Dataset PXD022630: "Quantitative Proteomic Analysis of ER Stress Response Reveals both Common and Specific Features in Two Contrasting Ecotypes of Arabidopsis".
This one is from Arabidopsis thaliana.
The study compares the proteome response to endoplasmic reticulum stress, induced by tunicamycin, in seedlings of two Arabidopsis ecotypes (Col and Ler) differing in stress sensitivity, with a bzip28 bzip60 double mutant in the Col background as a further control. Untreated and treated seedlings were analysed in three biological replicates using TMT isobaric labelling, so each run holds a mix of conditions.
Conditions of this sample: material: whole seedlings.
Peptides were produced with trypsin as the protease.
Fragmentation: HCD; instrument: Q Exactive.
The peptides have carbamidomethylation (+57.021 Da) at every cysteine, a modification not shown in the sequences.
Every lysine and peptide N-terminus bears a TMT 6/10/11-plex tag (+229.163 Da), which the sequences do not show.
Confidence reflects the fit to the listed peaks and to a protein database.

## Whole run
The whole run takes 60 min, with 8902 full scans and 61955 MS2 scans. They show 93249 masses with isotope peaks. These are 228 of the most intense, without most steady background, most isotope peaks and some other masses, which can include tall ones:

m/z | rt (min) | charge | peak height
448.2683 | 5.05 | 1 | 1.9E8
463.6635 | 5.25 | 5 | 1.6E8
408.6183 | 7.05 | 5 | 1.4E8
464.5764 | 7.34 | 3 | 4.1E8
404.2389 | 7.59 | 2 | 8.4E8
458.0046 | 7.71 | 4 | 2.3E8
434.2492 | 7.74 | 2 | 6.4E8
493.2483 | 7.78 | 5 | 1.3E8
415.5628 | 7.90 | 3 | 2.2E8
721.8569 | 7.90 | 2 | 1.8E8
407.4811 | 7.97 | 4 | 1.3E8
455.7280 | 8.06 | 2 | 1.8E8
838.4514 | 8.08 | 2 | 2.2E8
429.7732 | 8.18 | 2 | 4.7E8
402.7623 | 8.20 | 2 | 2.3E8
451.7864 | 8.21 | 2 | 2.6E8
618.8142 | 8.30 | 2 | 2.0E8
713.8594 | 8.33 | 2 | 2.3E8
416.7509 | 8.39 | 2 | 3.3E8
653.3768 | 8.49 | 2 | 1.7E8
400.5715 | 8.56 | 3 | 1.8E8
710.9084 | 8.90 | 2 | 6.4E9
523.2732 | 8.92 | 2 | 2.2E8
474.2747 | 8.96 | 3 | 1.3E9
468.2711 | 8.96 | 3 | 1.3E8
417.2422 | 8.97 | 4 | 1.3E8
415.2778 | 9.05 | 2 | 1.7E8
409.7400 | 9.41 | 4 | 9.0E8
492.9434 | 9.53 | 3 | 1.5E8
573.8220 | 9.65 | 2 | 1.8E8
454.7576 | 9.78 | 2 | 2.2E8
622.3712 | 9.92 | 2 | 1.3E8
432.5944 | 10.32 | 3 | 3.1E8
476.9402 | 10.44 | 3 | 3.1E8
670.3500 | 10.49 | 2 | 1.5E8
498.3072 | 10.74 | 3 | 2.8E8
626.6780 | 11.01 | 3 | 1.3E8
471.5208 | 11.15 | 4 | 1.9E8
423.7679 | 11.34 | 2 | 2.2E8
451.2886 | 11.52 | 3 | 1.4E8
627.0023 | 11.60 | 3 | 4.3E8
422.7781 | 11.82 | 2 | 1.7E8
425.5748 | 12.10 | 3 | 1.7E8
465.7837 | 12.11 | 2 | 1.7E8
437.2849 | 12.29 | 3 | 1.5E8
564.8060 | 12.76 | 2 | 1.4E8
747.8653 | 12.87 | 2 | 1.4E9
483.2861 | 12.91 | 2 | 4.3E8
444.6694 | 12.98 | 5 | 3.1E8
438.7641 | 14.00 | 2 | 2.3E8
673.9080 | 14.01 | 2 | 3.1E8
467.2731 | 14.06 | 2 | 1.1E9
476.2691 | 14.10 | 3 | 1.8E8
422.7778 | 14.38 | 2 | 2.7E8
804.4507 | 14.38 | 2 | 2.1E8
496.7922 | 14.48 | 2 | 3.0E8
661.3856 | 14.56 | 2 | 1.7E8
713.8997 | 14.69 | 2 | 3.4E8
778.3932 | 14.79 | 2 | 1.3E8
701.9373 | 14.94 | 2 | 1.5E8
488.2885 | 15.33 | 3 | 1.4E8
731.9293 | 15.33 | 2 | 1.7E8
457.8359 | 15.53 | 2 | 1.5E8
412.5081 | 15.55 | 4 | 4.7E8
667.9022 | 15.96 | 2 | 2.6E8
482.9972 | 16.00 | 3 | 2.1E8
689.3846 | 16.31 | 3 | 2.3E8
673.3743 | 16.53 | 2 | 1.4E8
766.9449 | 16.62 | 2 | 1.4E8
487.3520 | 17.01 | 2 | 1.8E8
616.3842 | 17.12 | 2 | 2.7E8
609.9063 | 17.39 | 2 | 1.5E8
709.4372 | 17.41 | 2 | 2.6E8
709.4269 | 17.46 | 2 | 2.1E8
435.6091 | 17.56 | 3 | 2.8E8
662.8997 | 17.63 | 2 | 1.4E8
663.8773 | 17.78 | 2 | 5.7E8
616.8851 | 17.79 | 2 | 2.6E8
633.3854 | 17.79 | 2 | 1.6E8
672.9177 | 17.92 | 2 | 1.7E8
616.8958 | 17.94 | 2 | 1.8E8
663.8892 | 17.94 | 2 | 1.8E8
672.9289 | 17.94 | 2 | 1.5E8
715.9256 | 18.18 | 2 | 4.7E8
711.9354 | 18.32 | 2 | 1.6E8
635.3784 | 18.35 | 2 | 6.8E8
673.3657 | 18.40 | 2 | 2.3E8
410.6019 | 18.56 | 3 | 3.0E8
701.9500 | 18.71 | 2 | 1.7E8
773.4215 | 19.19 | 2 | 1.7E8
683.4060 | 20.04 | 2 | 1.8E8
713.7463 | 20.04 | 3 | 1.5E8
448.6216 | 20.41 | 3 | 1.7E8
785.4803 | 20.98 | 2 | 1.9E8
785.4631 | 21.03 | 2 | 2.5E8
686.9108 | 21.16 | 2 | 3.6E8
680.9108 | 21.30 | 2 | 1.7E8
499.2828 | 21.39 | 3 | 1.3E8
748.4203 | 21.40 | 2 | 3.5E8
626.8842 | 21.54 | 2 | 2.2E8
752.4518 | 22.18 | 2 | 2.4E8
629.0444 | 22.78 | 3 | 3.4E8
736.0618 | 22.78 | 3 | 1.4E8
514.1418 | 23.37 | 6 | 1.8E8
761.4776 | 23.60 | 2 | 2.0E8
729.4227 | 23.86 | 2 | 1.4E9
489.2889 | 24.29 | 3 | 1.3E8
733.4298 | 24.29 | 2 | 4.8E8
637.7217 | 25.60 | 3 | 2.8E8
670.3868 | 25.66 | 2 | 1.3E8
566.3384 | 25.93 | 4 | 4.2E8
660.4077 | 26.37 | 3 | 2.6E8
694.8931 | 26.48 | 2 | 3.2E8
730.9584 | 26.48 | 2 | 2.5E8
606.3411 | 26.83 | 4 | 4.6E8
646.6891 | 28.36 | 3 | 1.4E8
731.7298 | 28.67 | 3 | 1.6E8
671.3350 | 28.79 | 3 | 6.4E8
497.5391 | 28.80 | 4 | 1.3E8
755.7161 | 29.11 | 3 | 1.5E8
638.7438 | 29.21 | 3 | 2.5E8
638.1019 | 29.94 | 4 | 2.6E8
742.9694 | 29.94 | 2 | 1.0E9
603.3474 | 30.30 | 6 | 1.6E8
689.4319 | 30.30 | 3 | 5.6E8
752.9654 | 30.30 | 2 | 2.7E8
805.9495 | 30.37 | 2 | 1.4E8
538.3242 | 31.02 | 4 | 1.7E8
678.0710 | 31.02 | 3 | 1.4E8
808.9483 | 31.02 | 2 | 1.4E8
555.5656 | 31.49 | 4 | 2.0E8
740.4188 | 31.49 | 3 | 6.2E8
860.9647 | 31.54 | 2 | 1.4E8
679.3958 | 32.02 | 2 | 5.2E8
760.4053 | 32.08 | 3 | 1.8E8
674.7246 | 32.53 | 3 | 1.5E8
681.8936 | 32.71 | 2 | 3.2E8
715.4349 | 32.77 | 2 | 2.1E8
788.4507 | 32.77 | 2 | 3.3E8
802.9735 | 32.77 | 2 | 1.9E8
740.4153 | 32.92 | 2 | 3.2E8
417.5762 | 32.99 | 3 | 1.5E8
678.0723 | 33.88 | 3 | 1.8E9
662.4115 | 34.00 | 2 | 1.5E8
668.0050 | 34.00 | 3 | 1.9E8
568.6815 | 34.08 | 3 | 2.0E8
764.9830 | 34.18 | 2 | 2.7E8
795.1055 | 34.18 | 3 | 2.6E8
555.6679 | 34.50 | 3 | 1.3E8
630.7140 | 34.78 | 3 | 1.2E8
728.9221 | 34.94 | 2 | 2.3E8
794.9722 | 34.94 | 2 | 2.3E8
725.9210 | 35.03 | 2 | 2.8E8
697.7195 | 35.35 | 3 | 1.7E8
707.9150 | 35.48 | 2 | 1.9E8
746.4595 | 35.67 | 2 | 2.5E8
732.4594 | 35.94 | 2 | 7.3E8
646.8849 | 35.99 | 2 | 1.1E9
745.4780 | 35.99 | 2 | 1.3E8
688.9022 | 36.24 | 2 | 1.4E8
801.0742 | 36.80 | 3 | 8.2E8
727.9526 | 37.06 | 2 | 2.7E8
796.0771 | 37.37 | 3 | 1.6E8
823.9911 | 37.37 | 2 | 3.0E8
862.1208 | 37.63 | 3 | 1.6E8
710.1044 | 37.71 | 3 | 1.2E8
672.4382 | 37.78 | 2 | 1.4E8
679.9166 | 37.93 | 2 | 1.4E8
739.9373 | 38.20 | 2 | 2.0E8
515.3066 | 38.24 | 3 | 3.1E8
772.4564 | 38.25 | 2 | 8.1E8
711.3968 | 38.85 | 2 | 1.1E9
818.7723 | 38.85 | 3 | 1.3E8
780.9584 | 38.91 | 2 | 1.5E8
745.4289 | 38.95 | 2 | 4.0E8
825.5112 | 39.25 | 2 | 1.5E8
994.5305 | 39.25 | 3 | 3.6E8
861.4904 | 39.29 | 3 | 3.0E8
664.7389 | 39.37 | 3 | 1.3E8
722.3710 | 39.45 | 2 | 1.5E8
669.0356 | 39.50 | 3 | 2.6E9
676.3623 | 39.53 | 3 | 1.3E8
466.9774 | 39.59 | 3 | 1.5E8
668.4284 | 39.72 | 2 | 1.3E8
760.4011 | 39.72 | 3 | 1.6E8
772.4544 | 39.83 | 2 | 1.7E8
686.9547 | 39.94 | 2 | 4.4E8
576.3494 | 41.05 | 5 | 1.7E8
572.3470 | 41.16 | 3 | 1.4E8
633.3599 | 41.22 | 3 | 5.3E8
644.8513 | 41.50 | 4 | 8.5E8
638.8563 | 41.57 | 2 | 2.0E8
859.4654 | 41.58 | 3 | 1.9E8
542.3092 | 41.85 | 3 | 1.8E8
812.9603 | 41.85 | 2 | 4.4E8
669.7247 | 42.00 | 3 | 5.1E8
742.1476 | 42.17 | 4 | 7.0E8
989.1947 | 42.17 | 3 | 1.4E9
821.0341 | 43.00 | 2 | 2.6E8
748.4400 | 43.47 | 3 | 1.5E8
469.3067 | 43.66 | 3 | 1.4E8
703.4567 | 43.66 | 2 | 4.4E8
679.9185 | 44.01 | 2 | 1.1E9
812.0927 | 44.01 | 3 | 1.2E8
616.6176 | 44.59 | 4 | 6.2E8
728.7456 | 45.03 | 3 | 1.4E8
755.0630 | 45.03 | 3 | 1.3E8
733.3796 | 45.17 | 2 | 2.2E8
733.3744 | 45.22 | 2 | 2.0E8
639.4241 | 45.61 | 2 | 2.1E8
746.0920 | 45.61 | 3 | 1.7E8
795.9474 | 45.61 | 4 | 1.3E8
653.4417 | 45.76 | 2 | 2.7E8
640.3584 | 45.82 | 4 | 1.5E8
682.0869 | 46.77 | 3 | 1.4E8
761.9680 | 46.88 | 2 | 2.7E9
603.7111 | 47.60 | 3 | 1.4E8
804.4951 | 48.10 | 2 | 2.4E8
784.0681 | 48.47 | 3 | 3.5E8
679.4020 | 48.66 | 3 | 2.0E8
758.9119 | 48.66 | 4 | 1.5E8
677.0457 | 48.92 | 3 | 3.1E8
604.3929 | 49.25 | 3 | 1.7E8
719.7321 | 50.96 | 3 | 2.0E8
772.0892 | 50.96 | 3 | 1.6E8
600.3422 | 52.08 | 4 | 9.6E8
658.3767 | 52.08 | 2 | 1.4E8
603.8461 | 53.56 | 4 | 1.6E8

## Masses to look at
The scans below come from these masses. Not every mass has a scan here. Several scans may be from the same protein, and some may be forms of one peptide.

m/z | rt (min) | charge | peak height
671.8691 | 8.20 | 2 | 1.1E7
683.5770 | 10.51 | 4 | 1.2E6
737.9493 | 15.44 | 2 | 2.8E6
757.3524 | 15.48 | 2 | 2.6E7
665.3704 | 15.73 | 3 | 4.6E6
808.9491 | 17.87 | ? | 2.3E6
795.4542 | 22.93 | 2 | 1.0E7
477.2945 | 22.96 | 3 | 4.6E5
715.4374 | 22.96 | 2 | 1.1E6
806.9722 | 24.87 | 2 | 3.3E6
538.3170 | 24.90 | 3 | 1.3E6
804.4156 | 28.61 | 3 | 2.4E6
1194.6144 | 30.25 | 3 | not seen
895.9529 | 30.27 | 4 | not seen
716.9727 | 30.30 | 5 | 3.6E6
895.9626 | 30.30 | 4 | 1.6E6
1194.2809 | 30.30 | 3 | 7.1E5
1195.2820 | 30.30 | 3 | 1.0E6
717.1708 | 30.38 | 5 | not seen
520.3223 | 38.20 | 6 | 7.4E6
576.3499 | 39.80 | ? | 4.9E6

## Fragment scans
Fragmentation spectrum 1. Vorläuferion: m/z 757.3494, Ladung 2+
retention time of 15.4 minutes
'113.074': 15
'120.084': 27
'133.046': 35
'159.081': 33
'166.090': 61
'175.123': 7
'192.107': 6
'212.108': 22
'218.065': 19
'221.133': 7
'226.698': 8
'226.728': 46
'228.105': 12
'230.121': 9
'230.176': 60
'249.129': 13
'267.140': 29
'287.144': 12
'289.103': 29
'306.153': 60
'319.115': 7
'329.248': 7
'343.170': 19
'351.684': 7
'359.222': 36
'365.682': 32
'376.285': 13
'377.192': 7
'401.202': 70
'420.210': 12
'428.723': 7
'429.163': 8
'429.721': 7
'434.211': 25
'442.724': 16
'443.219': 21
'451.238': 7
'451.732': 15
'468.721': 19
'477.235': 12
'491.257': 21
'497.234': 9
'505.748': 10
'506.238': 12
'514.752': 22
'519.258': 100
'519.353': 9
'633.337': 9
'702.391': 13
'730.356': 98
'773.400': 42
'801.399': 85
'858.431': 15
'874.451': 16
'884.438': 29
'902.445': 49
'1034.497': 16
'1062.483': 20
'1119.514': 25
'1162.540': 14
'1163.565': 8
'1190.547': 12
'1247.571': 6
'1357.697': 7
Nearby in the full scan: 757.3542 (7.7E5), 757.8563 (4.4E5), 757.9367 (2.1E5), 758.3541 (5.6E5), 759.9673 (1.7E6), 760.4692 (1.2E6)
Fragment ions: 166.090 y(1) +F | 267.140 y(2) +T | 359.222 b(1) +E | 519.258 b(2) +C | 730.356 b(4) +PN | 801.399 b(5) +A | 902.445 b(6) +T | 1062.483 b(7) +C | 1119.514 b(8) +G | 1190.547 b(9) +A | 1247.571 b(10) +G | 249.129 y(2)-H2O | 306.153 y(3)-H2O | 377.192 y(4)-H2O | 434.211 y(5)-H2O | 884.438 b(6)-H2O | 491.257 a(2) | 773.400 a(5) | 874.451 a(6) | 1034.497 a(7) | 1162.540 a(9) | 159.081 internal GT | 212.108 internal PN | 218.065 internal CG | 230.121 internal AGT | 287.144 internal NAT | 289.103 internal CGA | 319.115 internal TCG | 120.084 imm. F | 133.046 imm. C(cam) | 230.176 tag ion
Rank 1: ECPNATCGAGTF (prob. 99%)
Protein: Ubiquitin-ribosomal protein eS31y fusion protein (RPS27AB, P59232) (or a close relative)

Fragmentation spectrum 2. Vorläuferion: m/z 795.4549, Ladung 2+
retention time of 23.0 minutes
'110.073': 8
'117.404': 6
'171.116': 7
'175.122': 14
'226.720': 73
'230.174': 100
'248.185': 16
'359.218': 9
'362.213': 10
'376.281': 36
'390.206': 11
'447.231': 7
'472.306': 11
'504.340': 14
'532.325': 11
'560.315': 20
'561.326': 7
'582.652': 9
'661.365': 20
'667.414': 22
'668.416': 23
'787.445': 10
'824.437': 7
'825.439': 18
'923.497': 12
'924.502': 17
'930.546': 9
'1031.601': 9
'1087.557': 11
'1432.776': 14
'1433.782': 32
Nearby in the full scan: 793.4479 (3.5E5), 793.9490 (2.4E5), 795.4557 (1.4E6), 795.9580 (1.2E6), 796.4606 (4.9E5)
Fragment ions: 376.281 y(1) +K | 504.340 y(2) +Q | 667.414 y(3) +Y | 390.206 b(1) +C | 447.231 b(2) +G | 560.315 b(3) +L | 661.365 b(4) +T | 824.437 b(5) +Y | 923.497 b(6) +V | 362.213 a(1) | 532.325 a(3) | 230.174 tag ion | 561.326 b(3) iso1
Rank 1: CGLTYVYQK (prob. 99%)
Protein: Ubiquitin-ribosomal protein eS31y fusion protein (RPS27AB, P59232) (or a close relative)

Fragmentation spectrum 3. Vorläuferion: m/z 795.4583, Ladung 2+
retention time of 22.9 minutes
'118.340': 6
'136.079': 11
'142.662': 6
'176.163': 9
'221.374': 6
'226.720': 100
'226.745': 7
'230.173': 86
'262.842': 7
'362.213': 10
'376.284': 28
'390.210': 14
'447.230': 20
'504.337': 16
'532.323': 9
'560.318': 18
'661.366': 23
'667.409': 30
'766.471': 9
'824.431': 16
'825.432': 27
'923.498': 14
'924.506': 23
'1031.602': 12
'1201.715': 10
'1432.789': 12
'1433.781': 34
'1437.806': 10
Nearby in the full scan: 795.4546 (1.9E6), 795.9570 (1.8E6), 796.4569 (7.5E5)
Same precursor as scan 2 and at about the same time. Shared peaks include scan 2's b(2), b(3), b(4), b(5), b(6), y(1), y(2) and y(3).
Fragment ions: 376.284 y(1) +K | 504.337 y(2) +Q | 667.409 y(3) +Y | 766.471 y(4) +V | 390.210 b(1) +C | 447.230 b(2) +G | 560.318 b(3) +L | 661.366 b(4) +T | 824.431 b(5) +Y | 923.498 b(6) +V | 362.213 a(1) | 532.323 a(3) | 136.079 imm. Y | 230.173 tag ion
Rank 1: CGLTYVYQK (prob. 99%)
Protein: Ubiquitin-ribosomal protein eS31y fusion protein (RPS27AB, P59232) (or a close relative)

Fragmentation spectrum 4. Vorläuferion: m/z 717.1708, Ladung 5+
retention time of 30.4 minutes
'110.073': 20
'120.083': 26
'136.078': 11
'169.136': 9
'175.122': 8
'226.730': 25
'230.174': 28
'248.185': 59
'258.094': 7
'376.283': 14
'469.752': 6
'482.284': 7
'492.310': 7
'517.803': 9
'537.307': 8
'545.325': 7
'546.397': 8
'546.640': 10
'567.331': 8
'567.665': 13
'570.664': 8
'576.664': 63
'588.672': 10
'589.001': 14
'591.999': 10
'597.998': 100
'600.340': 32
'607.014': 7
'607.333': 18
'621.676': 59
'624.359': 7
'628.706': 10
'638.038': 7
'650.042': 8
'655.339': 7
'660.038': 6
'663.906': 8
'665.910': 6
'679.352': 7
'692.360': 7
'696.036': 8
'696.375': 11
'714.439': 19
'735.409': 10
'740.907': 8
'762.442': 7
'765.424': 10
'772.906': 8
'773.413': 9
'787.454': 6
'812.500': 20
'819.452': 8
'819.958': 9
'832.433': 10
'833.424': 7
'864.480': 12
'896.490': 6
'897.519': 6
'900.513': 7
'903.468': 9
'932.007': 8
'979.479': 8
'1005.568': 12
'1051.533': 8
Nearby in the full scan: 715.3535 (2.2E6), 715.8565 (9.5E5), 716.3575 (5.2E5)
Fragment ions: 376.283 y(1) +K | 546.397 y(3) +GL | 663.906 y(10) 2+ | 714.439 y(11) 2+ +T | 812.500 y(13) 2+ +PV | 1005.568 y(16) 2+ +PCE | 492.310 b(2) +YV | 607.333 b(3) +D | 735.409 b(4) +Q | 979.479 b(6) +ED | 136.078 imm. Y | 230.174 tag ion
Rank 1: YVDQEDSSSTETPCEPVTEIVRPADGLK selected as M+1 (prob. 90%)
Protein: hypothetical protein (AT9943_LOCUS5034, A0A7G2E565)

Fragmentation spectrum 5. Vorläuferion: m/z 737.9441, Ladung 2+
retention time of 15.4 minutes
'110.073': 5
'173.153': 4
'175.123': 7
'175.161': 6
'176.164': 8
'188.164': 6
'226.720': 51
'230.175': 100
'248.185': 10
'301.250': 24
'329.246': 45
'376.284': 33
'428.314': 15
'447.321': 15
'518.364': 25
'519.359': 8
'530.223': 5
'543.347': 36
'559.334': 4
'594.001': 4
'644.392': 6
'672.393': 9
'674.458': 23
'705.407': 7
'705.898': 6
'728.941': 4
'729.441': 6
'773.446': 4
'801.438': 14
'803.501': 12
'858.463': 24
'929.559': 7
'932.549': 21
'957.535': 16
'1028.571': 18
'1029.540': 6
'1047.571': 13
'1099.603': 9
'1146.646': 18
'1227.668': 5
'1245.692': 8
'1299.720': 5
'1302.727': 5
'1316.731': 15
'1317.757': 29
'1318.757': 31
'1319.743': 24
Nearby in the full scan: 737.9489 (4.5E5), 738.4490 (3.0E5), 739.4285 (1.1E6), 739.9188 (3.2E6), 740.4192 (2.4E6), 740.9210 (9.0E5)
Fragment ions: 376.284 y(1) +K | 447.321 y(2) +A | 518.364 y(3) +A | 674.458 y(5) +GV | 803.501 y(6) +E | 932.549 y(7) +E | 1047.571 y(8) +D | 1146.646 y(9) +V | 329.246 b(1) +V | 428.314 b(2) +V | 543.347 b(3) +D | 672.393 b(4) +E | 801.438 b(5) +E | 858.463 b(6) +G | 957.535 b(7) +V | 1028.571 b(8) +A | 1099.603 b(9) +A | 301.250 a(1) | 644.392 a(4) | 773.446 a(5) | 728.941 parent-H2O 2+ | 729.441 parent-NH3 2+ | 230.175 tag ion | 519.359 y(3) iso1
Rank 1: VVDEEGVAAK (prob. 99%)
Protein: hypothetical protein (AT9943_LOCUS17769, A0A7G2FAQ8)

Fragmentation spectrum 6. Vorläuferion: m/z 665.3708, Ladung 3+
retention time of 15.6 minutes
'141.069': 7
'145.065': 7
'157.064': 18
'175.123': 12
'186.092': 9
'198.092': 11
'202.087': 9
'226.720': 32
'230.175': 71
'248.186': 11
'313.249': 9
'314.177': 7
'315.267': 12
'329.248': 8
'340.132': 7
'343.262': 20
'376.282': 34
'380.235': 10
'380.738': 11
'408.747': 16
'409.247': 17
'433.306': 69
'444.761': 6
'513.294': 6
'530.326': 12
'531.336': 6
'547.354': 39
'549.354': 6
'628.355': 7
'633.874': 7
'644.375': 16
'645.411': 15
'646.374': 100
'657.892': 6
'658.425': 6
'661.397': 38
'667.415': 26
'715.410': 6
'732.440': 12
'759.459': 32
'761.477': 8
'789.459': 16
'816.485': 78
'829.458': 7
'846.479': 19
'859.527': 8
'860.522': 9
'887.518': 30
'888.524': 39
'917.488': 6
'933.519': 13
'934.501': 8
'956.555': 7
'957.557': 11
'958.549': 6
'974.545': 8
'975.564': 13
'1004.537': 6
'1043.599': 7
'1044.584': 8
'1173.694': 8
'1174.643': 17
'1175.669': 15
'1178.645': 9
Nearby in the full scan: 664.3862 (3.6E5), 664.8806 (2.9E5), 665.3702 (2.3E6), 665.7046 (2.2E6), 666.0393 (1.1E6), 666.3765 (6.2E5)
Fragment ions: 376.282 y(1) +K | 433.306 y(2) +G | 547.354 y(3) +N | 661.397 y(4) +N | 732.440 y(5) +A | 789.459 y(6) +G | 846.479 y(7) +G | 933.519 y(8) +S | 343.262 b(1) +L | 646.374 b(4) +TSD | 759.459 b(5) +L | 816.485 b(6) +G | 887.518 b(7) +A | 974.545 b(8) +S | 530.326 y(3)-NH3 | 644.375 y(4)-NH3 | 715.410 y(5)-NH3 | 829.458 y(7)-NH3 | 628.355 b(4)-H2O | 956.555 b(8)-H2O | 315.267 a(1) | 859.527 a(7) | 145.065 internal SG | 186.092 internal AN | 202.087 internal SGG | 230.175 tag ion | 531.336 y(3)-NH3 iso1 | 860.522 a(7) iso1
Rank 1: LTSDLGASSSGGANNGK (prob. 99%)
Protein: Pyrophosphate-energized vacuolar membrane proton pump 1 (AVP1, P31414)

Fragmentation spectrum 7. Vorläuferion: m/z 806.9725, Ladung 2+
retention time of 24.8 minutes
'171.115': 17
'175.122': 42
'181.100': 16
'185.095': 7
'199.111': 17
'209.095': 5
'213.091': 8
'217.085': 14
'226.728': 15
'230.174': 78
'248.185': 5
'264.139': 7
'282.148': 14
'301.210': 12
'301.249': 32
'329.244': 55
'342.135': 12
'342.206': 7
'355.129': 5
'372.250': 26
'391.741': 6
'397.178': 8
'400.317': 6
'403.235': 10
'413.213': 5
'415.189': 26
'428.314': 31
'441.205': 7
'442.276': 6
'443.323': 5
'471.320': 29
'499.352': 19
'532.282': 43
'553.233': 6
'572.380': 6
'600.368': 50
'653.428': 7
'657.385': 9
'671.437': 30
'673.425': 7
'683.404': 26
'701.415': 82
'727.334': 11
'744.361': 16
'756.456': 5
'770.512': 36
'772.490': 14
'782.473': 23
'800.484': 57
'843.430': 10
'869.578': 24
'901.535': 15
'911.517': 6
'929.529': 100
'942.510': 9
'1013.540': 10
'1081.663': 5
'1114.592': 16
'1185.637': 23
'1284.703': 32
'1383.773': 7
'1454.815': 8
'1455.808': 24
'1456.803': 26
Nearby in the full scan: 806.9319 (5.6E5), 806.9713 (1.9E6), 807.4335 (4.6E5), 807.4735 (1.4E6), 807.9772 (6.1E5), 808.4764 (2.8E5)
Fragment ions: 175.122 y(1) +R | 403.235 y(3) +VE | 532.282 y(4) +E | 744.361 y(6) +PD | 843.430 y(7) +V | 942.510 y(8) +V | 1013.540 y(9) +A | 1114.592 y(10) +T | 1185.637 y(11) +A | 1284.703 y(12) +V | 329.244 b(1) +V | 428.314 b(2) +V | 499.352 b(3) +A | 671.437 b(5) +TA | 770.512 b(6) +V | 869.578 b(7) +V | 1081.663 b(9) +PD | 727.334 y(6)-NH3 | 413.213 y(7)-H2O 2+ | 653.428 b(5)-H2O | 301.249 a(1) | 400.317 a(2) | 171.115 internal VA | 185.095 internal PD-CO | 213.091 internal PD | 342.135 internal PDE | 441.205 internal VPDE | 230.174 tag ion
Rank 1: VVATAVVPDEVER (prob. 99%)
Protein: Molybdopterin biosynthesis protein CNX1 (CNX1, Q39054)

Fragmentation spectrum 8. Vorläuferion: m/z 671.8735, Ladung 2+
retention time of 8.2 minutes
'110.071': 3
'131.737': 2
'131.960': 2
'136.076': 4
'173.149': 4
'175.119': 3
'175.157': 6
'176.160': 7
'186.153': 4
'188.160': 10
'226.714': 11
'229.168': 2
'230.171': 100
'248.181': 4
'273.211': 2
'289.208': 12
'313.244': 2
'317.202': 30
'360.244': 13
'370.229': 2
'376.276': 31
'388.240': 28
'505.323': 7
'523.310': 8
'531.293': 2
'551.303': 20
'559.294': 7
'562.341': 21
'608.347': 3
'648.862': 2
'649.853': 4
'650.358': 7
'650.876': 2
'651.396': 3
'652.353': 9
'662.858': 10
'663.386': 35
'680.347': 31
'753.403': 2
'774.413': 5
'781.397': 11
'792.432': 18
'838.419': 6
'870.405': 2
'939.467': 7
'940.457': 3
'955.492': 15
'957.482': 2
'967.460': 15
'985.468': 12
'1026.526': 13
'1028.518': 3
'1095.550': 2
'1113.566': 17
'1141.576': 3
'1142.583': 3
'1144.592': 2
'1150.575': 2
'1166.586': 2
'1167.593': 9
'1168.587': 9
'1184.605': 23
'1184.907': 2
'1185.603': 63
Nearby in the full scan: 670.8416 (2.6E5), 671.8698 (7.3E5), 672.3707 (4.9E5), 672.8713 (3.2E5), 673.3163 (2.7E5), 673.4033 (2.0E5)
Fragment ions: 376.276 y(1) +K | 505.323 y(2) +E | 562.341 y(3) +G | 663.386 y(4) +T | 792.432 y(5) +E | 955.492 y(6) +Y | 1026.526 y(7) +A | 317.202 b(1) +S | 388.240 b(2) +A | 551.303 b(3) +Y | 680.347 b(4) +E | 781.397 b(5) +T | 838.419 b(6) +G | 967.460 b(7) +E | 370.229 b(2)-H2O | 289.208 a(1) | 360.244 a(2) | 523.310 a(3) | 652.353 a(4) | 753.403 a(5) | 939.467 a(7) | 662.858 parent-H2O 2+ | 136.076 imm. Y | 230.171 tag ion | 940.457 a(7) iso1
Rank 1: SAYETGEK (prob. 99%)
Protein: Molybdopterin biosynthesis protein CNX1 (CNX1, Q39054)

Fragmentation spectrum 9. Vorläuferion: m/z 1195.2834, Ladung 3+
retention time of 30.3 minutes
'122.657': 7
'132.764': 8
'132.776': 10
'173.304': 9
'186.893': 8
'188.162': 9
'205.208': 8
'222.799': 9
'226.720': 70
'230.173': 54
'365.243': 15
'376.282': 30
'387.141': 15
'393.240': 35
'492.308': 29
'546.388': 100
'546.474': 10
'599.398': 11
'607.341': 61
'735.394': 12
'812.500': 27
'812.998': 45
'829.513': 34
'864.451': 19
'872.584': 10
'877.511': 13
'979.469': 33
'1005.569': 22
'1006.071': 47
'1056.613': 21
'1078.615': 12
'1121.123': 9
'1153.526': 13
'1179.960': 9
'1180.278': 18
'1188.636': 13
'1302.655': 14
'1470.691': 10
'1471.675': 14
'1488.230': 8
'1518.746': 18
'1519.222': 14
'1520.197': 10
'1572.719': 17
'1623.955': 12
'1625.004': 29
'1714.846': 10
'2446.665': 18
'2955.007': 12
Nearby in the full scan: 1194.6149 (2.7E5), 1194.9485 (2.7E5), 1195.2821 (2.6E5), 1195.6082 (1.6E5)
Fragment ions: 376.282 y(1) +K | 546.388 y(3) +GL | 829.513 y(6) +PAD | 599.398 y(9) 2+ +IVR | 1623.955 y(13) | 812.500 y(13) 2+ | 1005.569 y(16) 2+ +PCE | 393.240 b(1) +Y | 492.308 b(2) +V | 607.341 b(3) +D | 735.394 b(4) +Q | 864.451 b(5) +E | 979.469 b(6) +D | 1153.526 b(8) +SS | 1470.691 b(11) +STE | 365.243 a(1) | 1188.636 parent-NH3 3+ | 387.141 internal PCE | 230.173 tag ion | 812.998 y(13) 2+ iso1 | 1006.071 y(16) 2+ iso1 | 1471.675 b(11) iso1
Rank 1: YVDQEDSSSTETPCEPVTEIVRPADGLK selected as M+3 (prob. 99%)
Protein: hypothetical protein (AT9943_LOCUS5034, A0A7G2E565)

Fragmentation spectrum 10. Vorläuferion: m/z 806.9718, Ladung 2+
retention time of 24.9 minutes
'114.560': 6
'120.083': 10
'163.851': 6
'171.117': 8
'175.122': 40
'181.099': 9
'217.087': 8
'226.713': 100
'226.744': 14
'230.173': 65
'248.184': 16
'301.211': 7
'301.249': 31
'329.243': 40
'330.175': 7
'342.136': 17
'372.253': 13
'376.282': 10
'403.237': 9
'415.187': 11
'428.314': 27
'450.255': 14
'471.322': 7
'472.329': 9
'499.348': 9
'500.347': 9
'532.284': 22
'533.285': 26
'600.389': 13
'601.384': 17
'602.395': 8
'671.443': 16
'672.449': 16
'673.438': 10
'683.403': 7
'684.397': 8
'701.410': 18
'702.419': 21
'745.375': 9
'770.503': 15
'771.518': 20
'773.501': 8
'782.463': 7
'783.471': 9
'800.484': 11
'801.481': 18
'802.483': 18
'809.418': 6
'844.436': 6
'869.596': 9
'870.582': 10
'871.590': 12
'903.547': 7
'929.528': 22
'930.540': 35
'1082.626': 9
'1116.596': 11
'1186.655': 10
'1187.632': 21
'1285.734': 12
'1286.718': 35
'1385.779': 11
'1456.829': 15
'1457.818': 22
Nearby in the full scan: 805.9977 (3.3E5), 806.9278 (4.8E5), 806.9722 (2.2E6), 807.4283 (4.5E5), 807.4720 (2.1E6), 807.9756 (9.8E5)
Same precursor as scan 7 and at about the same time. Recurring here: that scan's b(2), b(3), b(5), b(6), b(7), y(1), y(3) and y(4).
Fragment ions: 175.122 y(1) +R | 403.237 y(3) +VE | 532.284 y(4) +E | 329.243 b(1) +V | 428.314 b(2) +V | 499.348 b(3) +A | 600.389 b(4) +T | 671.443 b(5) +A | 770.503 b(6) +V | 869.596 b(7) +V | 301.249 a(1) | 342.136 internal PDE | 230.173 tag ion
Rank 1: VVATAVVPDEVER (prob. 99%)
Protein: Molybdopterin biosynthesis protein CNX1 (CNX1, Q39054)

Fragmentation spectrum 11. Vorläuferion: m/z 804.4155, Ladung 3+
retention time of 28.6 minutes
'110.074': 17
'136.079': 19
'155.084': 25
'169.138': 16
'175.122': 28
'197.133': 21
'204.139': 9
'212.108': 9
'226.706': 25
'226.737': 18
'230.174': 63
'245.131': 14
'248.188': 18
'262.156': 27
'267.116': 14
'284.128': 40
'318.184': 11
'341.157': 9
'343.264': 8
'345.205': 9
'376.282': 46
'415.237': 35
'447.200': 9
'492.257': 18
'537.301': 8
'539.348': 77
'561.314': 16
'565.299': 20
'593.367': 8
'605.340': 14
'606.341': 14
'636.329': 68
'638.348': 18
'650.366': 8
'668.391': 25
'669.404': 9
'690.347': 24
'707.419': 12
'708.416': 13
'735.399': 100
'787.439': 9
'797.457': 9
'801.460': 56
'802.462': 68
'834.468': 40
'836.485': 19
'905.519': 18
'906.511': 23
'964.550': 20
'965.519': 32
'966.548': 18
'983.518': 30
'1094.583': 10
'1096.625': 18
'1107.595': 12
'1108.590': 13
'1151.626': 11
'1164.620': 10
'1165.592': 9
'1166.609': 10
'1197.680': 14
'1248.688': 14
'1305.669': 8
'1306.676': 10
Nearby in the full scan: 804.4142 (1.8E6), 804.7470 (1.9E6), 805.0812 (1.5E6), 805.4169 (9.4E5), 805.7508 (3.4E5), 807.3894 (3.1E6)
Fragment ions: 175.122 y(1) +R | 262.156 y(2) +S | 492.257 y(4) +TE | 605.340 y(5) +I | 801.460 y(7) +PV | 964.550 y(8) +Y | 345.205 b(1) +D | 565.299 b(3) +GY | 636.329 b(4) +A | 735.399 b(5) +V | 834.468 b(6) +V | 905.519 b(7) +A | 1107.595 b(9) +SD | 1164.620 b(10) +G | 245.131 y(2)-NH3 | 537.301 a(3) | 212.108 internal GPG | 284.128 internal PGE | 341.157 internal GPGE | 447.200 internal PGEY | 136.079 imm. Y | 230.174 tag ion | 1108.590 b(9) iso1
Rank 1: DGYAVVASDGPGEYPVITESR (prob. 99%)
Protein: Molybdopterin biosynthesis protein CNX1 (CNX1, Q39054)

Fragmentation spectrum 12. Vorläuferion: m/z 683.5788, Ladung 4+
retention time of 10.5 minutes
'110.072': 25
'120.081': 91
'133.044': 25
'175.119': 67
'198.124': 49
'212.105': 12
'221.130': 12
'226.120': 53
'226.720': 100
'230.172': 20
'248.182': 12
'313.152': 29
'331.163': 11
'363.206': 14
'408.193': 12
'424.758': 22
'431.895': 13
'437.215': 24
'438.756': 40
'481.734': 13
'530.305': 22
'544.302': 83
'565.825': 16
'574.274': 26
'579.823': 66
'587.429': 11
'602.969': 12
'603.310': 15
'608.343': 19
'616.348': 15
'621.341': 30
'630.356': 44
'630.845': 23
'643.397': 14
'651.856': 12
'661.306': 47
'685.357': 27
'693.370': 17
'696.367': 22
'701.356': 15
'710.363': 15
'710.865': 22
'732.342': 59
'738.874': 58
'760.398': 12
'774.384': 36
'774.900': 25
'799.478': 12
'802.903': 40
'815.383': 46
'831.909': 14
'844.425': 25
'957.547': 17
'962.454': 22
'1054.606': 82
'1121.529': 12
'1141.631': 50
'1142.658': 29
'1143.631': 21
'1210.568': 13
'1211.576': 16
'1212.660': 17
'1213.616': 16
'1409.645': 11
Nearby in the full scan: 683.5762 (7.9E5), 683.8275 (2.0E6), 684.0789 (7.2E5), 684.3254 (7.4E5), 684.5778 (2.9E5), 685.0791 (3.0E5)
Fragment ions: 175.119 y(1) +R | 437.215 y(3) +FD | 574.274 y(4) +H | 661.306 y(5) +S | 732.342 y(6) +A | 587.429 b(1) +K | 438.756 b(3) 2+ +EC | 544.302 b(5) 2+ +PN | 579.823 b(6) 2+ +A | 710.363 b(8) 2+ +TC | 738.874 b(9) 2+ +G | 774.384 b(10) 2+ +A | 802.903 b(11) 2+ +G | 815.383 y(7)-CH4SO | 962.454 y(8)-CH4SO | 621.341 b(7)-H2O 2+ | 701.356 b(8)-H2O 2+ | 844.425 b(12)-H2O 2+ | 212.105 internal PN | 110.072 imm. H | 120.081 imm. F | 133.044 imm. C(cam) | 230.172 tag ion | 710.865 b(8) 2+ iso1
Rank 1: KECPNATCGAGTFM(+15.99)ASHFDR (prob. 99%)
Protein: Ubiquitin-ribosomal protein eS31y fusion protein (RPS27AB, P59232) (or a close relative)

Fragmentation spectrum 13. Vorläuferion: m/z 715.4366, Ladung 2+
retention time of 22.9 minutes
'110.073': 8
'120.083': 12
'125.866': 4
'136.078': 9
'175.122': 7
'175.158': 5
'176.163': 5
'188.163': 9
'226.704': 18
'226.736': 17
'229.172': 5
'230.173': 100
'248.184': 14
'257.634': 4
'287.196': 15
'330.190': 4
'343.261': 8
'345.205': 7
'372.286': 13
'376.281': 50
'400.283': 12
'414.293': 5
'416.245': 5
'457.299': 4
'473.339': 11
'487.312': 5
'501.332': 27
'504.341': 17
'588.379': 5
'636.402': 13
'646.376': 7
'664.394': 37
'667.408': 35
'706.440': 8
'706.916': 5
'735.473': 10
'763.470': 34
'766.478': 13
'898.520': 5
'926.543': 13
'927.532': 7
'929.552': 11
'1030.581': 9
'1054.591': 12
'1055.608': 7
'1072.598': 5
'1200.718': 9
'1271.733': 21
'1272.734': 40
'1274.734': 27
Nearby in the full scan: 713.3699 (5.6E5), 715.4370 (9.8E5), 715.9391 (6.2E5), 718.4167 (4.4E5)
Relative to scan 2, the neutral mass is about 160.04 Da lighter. The peaks in common include scan 2's y(1), y(2) and y(3). Shifted by that mass: scan 2's b(2) to 287.196 (b(1) here), b(3) to 400.283 (b(2) here), b(4) to 501.332 (b(3) here), b(5) to 664.394 (b(4) here), b(6) to 763.470 (b(5) here).
Fragment ions: 376.281 y(1) +K | 504.341 y(2) +Q | 667.408 y(3) +Y | 766.478 y(4) +V | 929.552 y(5) +Y | 1030.581 y(6) +T | 287.196 b(1) +G | 400.283 b(2) +L | 501.332 b(3) +T | 664.394 b(4) +Y | 763.470 b(5) +V | 926.543 b(6) +Y | 1054.591 b(7) +Q | 487.312 y(2)-NH3 | 646.376 b(4)-H2O | 372.286 a(2) | 473.339 a(3) | 636.402 a(4) | 735.473 a(5) | 706.440 parent-H2O 2+ | 706.916 parent-NH3 2+ | 136.078 imm. Y | 230.173 tag ion | 927.532 b(6) iso1 | 1055.608 b(7) iso1
Rank 1: GLTYVYQK (prob. 99%)
Protein: Ubiquitin-ribosomal protein eS31y fusion protein (RPS27AB, P59232) (or a close relative)

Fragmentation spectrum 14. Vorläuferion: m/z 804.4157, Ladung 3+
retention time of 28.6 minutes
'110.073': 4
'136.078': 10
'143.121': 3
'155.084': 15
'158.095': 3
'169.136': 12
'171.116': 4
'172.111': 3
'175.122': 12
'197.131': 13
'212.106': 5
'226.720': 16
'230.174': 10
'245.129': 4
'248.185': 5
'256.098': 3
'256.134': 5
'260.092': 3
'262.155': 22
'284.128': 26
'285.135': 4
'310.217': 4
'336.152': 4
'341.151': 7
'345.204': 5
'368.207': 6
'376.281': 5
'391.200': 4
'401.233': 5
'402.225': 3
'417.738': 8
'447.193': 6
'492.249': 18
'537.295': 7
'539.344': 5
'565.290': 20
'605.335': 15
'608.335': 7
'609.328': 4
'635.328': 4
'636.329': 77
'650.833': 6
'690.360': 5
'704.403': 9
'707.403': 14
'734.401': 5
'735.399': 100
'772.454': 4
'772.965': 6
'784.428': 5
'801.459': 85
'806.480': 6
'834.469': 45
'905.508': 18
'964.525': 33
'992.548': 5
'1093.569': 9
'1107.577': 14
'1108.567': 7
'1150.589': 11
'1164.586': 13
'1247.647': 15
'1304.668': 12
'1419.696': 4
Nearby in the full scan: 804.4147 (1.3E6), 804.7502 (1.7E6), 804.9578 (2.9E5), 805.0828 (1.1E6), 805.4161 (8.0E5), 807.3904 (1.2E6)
Same precursor as scan 11 and at about the same time. Recurring here: that scan's b(6), b(7), b(9), y(1), y(2), y(4), y(5) and y(7).
Fragment ions: 175.122 y(1) +R | 262.155 y(2) +S | 391.200 y(3) +E | 492.249 y(4) +T | 605.335 y(5) +I | 704.403 y(6) +V | 801.459 y(7) +P | 401.233 y(7) 2+ | 964.525 y(8) +Y | 1093.569 y(9) +E | 1150.589 y(10) +G | 1247.647 y(11) +P | 1304.668 y(12) +G | 1419.696 y(13) +D | 345.204 b(1) +D | 402.225 b(2) +G | 565.290 b(3) +Y | 636.329 b(4) +A | 735.399 b(5) +V | 834.469 b(6) +V | 905.508 b(7) +A | 992.548 b(8) +S | 1107.577 b(9) +D | 1164.586 b(10) +G | 158.095 y(1)-NH3 | 245.129 y(2)-NH3 | 784.428 y(7)-NH3 | 537.295 a(3) | 608.335 a(4) | 707.403 a(5) | 806.480 a(6) | 143.121 internal AV-CO | 155.084 internal GP | 169.136 internal PV-CO | 171.116 internal AV | 197.131 internal PV | 212.106 internal GPG | 260.092 internal SDG | 284.128 internal PGE | 310.217 internal PVI | 341.151 internal GPGE | 447.193 internal PGEY | 136.078 imm. Y | 230.174 tag ion | 285.135 internal PGE iso1 | 609.328 a(4) iso1 | 1108.567 b(9) iso1
Rank 1: DGYAVVASDGPGEYPVITESR (prob. 99%)
Protein: Molybdopterin biosynthesis protein CNX1 (CNX1, Q39054)

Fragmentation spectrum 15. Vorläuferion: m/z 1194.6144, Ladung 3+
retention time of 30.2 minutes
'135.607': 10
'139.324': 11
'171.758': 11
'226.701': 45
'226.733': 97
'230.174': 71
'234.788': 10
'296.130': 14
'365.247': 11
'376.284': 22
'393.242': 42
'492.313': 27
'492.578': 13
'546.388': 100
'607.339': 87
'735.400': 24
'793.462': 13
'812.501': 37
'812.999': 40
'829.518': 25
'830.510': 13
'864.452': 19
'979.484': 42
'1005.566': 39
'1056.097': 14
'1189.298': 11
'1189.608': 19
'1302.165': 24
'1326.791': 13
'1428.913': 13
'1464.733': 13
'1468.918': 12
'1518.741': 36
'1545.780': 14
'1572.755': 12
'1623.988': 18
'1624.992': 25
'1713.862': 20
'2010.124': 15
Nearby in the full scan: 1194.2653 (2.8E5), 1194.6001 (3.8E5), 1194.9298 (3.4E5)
Fragment ions: 376.284 y(1) +K | 546.388 y(3) +GL | 829.518 y(6) +PAD | 1623.988 y(13) | 812.501 y(13) 2+ | 2010.124 y(16) +PCE | 1005.566 y(16) 2+ | 1056.097 y(17) 2+ +T | 393.242 b(1) +Y | 492.313 b(2) +V | 607.339 b(3) +D | 735.400 b(4) +Q | 864.452 b(5) +E | 979.484 b(6) +D | 365.247 a(1) | 230.174 tag ion | 812.999 y(13) 2+ iso1 | 830.510 y(6) iso1 | 1624.992 y(13) iso1
Rank 1: YVDQEDSSSTETPCEPVTEIVRPADGLK selected as M+1 (prob. 90%)
Protein: hypothetical protein (AT9943_LOCUS5034, A0A7G2E565)

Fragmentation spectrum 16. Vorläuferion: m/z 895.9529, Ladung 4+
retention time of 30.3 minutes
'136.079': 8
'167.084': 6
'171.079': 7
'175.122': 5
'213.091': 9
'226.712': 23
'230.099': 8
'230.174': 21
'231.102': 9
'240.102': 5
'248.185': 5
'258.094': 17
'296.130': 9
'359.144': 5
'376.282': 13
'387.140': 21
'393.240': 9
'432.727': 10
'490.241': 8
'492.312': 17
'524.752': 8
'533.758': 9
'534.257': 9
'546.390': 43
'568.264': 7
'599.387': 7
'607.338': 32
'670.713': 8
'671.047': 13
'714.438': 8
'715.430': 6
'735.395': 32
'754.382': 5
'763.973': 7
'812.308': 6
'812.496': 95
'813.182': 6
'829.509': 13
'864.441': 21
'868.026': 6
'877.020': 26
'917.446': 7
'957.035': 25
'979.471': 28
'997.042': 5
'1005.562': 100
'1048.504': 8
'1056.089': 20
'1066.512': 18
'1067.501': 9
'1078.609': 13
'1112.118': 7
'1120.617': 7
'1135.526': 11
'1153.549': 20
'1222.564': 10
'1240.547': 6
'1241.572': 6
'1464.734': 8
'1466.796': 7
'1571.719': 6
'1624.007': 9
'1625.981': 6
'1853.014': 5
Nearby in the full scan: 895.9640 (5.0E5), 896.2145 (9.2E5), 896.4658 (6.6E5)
Fragment ions: 376.282 y(1) +K | 546.390 y(3) +GL | 829.509 y(6) +PAD | 599.387 y(9) 2+ +IVR | 714.438 y(11) 2+ +TE | 763.973 y(12) 2+ +V | 1624.007 y(13) +P | 812.496 y(13) 2+ | 877.020 y(14) 2+ +E | 957.035 y(15) 2+ +C | 1005.562 y(16) 2+ +P | 670.713 y(16) 3+ | 1056.089 y(17) 2+ +T | 1120.617 y(18) 2+ +E | 393.240 b(1) +Y | 492.312 b(2) +V | 607.338 b(3) +D | 735.395 b(4) +Q | 864.441 b(5) +E | 979.471 b(6) +D | 1066.512 b(7) +S | 1153.549 b(8) +S | 1571.719 b(12) | 715.430 y(5)-NH3 | 868.026 y(14)-H2O 2+ | 997.042 y(16)-NH3 2+ | 1048.504 b(7)-H2O | 1135.526 b(8)-H2O | 1222.564 b(9)-H2O | 213.091 internal TE-H2O | 230.099 internal PC-CO | 231.102 internal TE | 258.094 internal PC | 359.144 internal TPC | 387.140 internal PCE | 136.079 imm. Y | 230.174 tag ion | 671.047 y(16) 3+ iso1 | 1067.501 b(7) iso1
Rank 1: YVDQEDSSSTETPCEPVTEIVRPADGLK (prob. 99%)
Protein: hypothetical protein (AT9943_LOCUS5034, A0A7G2E565)

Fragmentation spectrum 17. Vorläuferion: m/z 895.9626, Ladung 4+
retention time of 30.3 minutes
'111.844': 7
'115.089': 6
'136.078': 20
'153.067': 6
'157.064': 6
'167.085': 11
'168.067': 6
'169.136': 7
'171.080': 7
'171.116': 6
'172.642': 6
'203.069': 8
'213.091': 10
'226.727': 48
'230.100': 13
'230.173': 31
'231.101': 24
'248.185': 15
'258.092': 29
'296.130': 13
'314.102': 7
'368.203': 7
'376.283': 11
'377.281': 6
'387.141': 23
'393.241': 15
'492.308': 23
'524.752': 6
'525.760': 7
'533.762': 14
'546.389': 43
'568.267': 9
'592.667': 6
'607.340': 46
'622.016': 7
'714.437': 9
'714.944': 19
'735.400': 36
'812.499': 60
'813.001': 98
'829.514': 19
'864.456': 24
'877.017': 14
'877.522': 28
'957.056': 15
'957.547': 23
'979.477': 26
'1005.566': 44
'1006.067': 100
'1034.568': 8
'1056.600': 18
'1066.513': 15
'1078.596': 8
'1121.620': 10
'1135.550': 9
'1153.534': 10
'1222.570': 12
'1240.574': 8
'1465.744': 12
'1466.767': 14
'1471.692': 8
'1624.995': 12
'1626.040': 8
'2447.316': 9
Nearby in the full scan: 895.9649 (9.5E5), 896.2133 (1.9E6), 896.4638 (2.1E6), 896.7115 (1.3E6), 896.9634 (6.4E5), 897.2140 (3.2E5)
Same precursor as scan 16 and at about the same time. Recurring here: scan 16's b(8), y(1), y(3), y(6), y(11) 2+, y(13) 2+, y(14) 2+ and y(16) 2+.
Fragment ions: 376.283 y(1) +K | 546.389 y(3) +GL | 829.514 y(6) +PAD | 714.437 y(11) 2+ | 812.499 y(13) 2+ +PV | 877.017 y(14) 2+ +E | 1005.566 y(16) 2+ +PC | 393.241 b(1) +Y | 492.308 b(2) +V | 607.340 b(3) +D | 735.400 b(4) +Q | 864.456 b(5) +E | 979.477 b(6) +D | 1066.513 b(7) +S | 1153.534 b(8) +S | 1240.574 b(9) +S | 1222.570 b(9)-H2O | 387.141 internal PCE | 136.078 imm. Y | 230.173 tag ion | 813.001 y(13) 2+ iso1 | 877.522 y(14) 2+ iso1 | 1006.067 y(16) 2+ iso1
Rank 1: YVDQEDSSSTETPCEPVTEIVRPADGLK (prob. 99%)
Protein: hypothetical protein (AT9943_LOCUS5034, A0A7G2E565)

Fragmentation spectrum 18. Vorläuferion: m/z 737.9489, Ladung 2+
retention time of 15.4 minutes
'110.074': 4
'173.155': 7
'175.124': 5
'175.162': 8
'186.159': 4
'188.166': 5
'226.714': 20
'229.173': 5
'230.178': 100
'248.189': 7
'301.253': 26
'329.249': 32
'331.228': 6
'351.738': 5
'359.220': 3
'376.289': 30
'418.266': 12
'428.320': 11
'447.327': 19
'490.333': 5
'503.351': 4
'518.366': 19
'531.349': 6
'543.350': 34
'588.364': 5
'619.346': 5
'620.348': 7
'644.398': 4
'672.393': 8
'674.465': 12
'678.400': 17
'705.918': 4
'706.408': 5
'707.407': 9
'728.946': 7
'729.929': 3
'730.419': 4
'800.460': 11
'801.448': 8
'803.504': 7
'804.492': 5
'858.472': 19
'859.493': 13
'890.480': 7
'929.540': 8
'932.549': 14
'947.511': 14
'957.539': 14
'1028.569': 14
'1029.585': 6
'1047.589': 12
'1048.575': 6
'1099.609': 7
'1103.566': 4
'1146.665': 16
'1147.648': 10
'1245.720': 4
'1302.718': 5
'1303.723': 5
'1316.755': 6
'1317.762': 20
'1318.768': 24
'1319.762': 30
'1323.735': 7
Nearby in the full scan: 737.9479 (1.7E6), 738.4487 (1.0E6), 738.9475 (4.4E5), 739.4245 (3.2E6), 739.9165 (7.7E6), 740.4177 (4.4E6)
Same precursor as scan 5 and at about the same time. The peaks in common include that scan's y(1), y(2), y(3), y(5), y(6), y(7), y(8) and y(9).
Fragment ions: 376.289 y(1) +K | 447.327 y(2) +A | 518.366 y(3) +A | 674.465 y(5) +GV | 803.504 y(6) +E | 932.549 y(7) +E | 1047.589 y(8) +D | 1146.665 y(9) +V | 329.249 b(1) +V | 428.320 b(2) +V | 543.350 b(3) +D | 672.393 b(4) +E | 801.448 b(5) +E | 858.472 b(6) +G | 957.539 b(7) +V | 1028.569 b(8) +A | 1099.609 b(9) +A | 1029.585 y(8)-H2O | 301.253 a(1) | 644.398 a(4) | 929.540 a(7) | 728.946 parent-H2O 2+ | 230.178 tag ion | 1048.575 y(8) iso1
Rank 1: VVDEEGVAAK (prob. 99%)
Protein: hypothetical protein (AT9943_LOCUS17769, A0A7G2FAQ8)

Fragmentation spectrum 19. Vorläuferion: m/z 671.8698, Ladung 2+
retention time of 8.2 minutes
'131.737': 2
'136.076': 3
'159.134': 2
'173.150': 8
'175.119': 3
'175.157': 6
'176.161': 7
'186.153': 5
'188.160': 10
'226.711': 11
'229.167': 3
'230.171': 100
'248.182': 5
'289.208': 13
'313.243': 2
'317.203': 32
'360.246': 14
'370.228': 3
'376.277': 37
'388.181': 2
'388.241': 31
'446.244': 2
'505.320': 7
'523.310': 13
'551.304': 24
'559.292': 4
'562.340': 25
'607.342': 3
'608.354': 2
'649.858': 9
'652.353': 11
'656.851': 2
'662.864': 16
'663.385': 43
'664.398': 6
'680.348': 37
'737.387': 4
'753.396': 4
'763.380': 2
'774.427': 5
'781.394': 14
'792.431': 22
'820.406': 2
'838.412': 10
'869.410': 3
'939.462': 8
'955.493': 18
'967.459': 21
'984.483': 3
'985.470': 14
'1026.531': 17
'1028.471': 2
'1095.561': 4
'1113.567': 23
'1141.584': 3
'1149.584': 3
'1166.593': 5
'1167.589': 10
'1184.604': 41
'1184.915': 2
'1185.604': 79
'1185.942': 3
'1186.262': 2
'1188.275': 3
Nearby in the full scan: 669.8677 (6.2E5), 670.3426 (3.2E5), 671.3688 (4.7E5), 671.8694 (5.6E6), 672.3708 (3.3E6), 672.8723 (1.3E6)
Same precursor as scan 8 and at about the same time. Recurring here: that scan's b(7), y(1), y(2), y(3), y(4), y(5), y(6) and y(7).
Fragment ions: 376.277 y(1) +K | 505.320 y(2) +E | 562.340 y(3) +G | 663.385 y(4) +T | 792.431 y(5) +E | 955.493 y(6) +Y | 1026.531 y(7) +A | 317.203 b(1) +S | 388.241 b(2) +A | 551.304 b(3) +Y | 680.348 b(4) +E | 781.394 b(5) +T | 838.412 b(6) +G | 967.459 b(7) +E | 774.427 y(5)-H2O | 370.228 b(2)-H2O | 763.380 b(5)-H2O | 820.406 b(6)-H2O | 289.208 a(1) | 360.246 a(2) | 523.310 a(3) | 652.353 a(4) | 753.396 a(5) | 939.462 a(7) | 662.864 parent-H2O 2+ | 136.076 imm. Y | 230.171 tag ion | 664.398 y(4) iso1
Rank 1: SAYETGEK (prob. 99%)
Protein: Molybdopterin biosynthesis protein CNX1 (CNX1, Q39054)

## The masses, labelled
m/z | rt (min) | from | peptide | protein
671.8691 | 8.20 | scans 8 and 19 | SAYETGEK | CNX1
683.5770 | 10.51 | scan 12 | KECPNATCGAGTFM(+15.99)ASHFDR | RPS27AB (or a close relative)
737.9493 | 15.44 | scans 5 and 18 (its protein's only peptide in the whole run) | VVDEEGVAAK | hypothetical protein (A0A7G2FAQ8) (rests on one peptide)
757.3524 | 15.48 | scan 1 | ECPNATCGAGTF | RPS27AB (or a close relative)
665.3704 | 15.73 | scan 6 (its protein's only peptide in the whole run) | LTSDLGASSSGGANNGK | AVP1 (rests on one peptide)
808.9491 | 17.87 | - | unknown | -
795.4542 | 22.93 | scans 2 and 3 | CGLTYVYQK | RPS27AB (or a close relative)
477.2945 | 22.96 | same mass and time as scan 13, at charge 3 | GLTYVYQK | RPS27AB (or a close relative)
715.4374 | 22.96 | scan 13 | GLTYVYQK | RPS27AB (or a close relative)
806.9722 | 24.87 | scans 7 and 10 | VVATAVVPDEVER | CNX1
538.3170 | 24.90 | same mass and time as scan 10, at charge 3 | VVATAVVPDEVER | CNX1
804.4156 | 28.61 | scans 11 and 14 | DGYAVVASDGPGEYPVITESR | CNX1
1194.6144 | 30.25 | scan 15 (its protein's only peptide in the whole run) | YVDQEDSSSTETPCEPVTEIVRPADGLK selected as M+1 | hypothetical protein (A0A7G2E565) (rests on one peptide)
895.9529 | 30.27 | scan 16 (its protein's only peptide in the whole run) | YVDQEDSSSTETPCEPVTEIVRPADGLK | hypothetical protein (A0A7G2E565) (rests on one peptide)
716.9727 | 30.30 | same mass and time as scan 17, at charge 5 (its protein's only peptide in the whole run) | YVDQEDSSSTETPCEPVTEIVRPADGLK | hypothetical protein (A0A7G2E565) (rests on one peptide)
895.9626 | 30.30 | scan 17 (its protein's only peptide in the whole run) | YVDQEDSSSTETPCEPVTEIVRPADGLK | hypothetical protein (A0A7G2E565) (rests on one peptide)
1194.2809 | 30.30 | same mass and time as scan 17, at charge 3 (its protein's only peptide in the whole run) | YVDQEDSSSTETPCEPVTEIVRPADGLK | hypothetical protein (A0A7G2E565) (rests on one peptide)
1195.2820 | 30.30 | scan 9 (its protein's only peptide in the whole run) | YVDQEDSSSTETPCEPVTEIVRPADGLK selected as M+3 | hypothetical protein (A0A7G2E565) (rests on one peptide)
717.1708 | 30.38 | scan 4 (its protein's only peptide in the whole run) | YVDQEDSSSTETPCEPVTEIVRPADGLK selected as M+1 | hypothetical protein (A0A7G2E565) (rests on one peptide)
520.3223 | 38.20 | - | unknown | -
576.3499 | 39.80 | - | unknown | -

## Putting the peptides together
- Scans 1, 2, 3, 12 and 13: 4 peptides of Ubiquitin-ribosomal protein eS31y fusion protein (RPS27AB, P59232). These scans cover residues 119-138 and 144-152 of its 157 residues. Each could also come from a close relative.
- Scans 7, 8, 10, 11, 14 and 19: 3 peptides of Molybdopterin biosynthesis protein CNX1 (CNX1, Q39054). These scans cover residues 67-87, 507-519 and 653-660 of its 670 residues.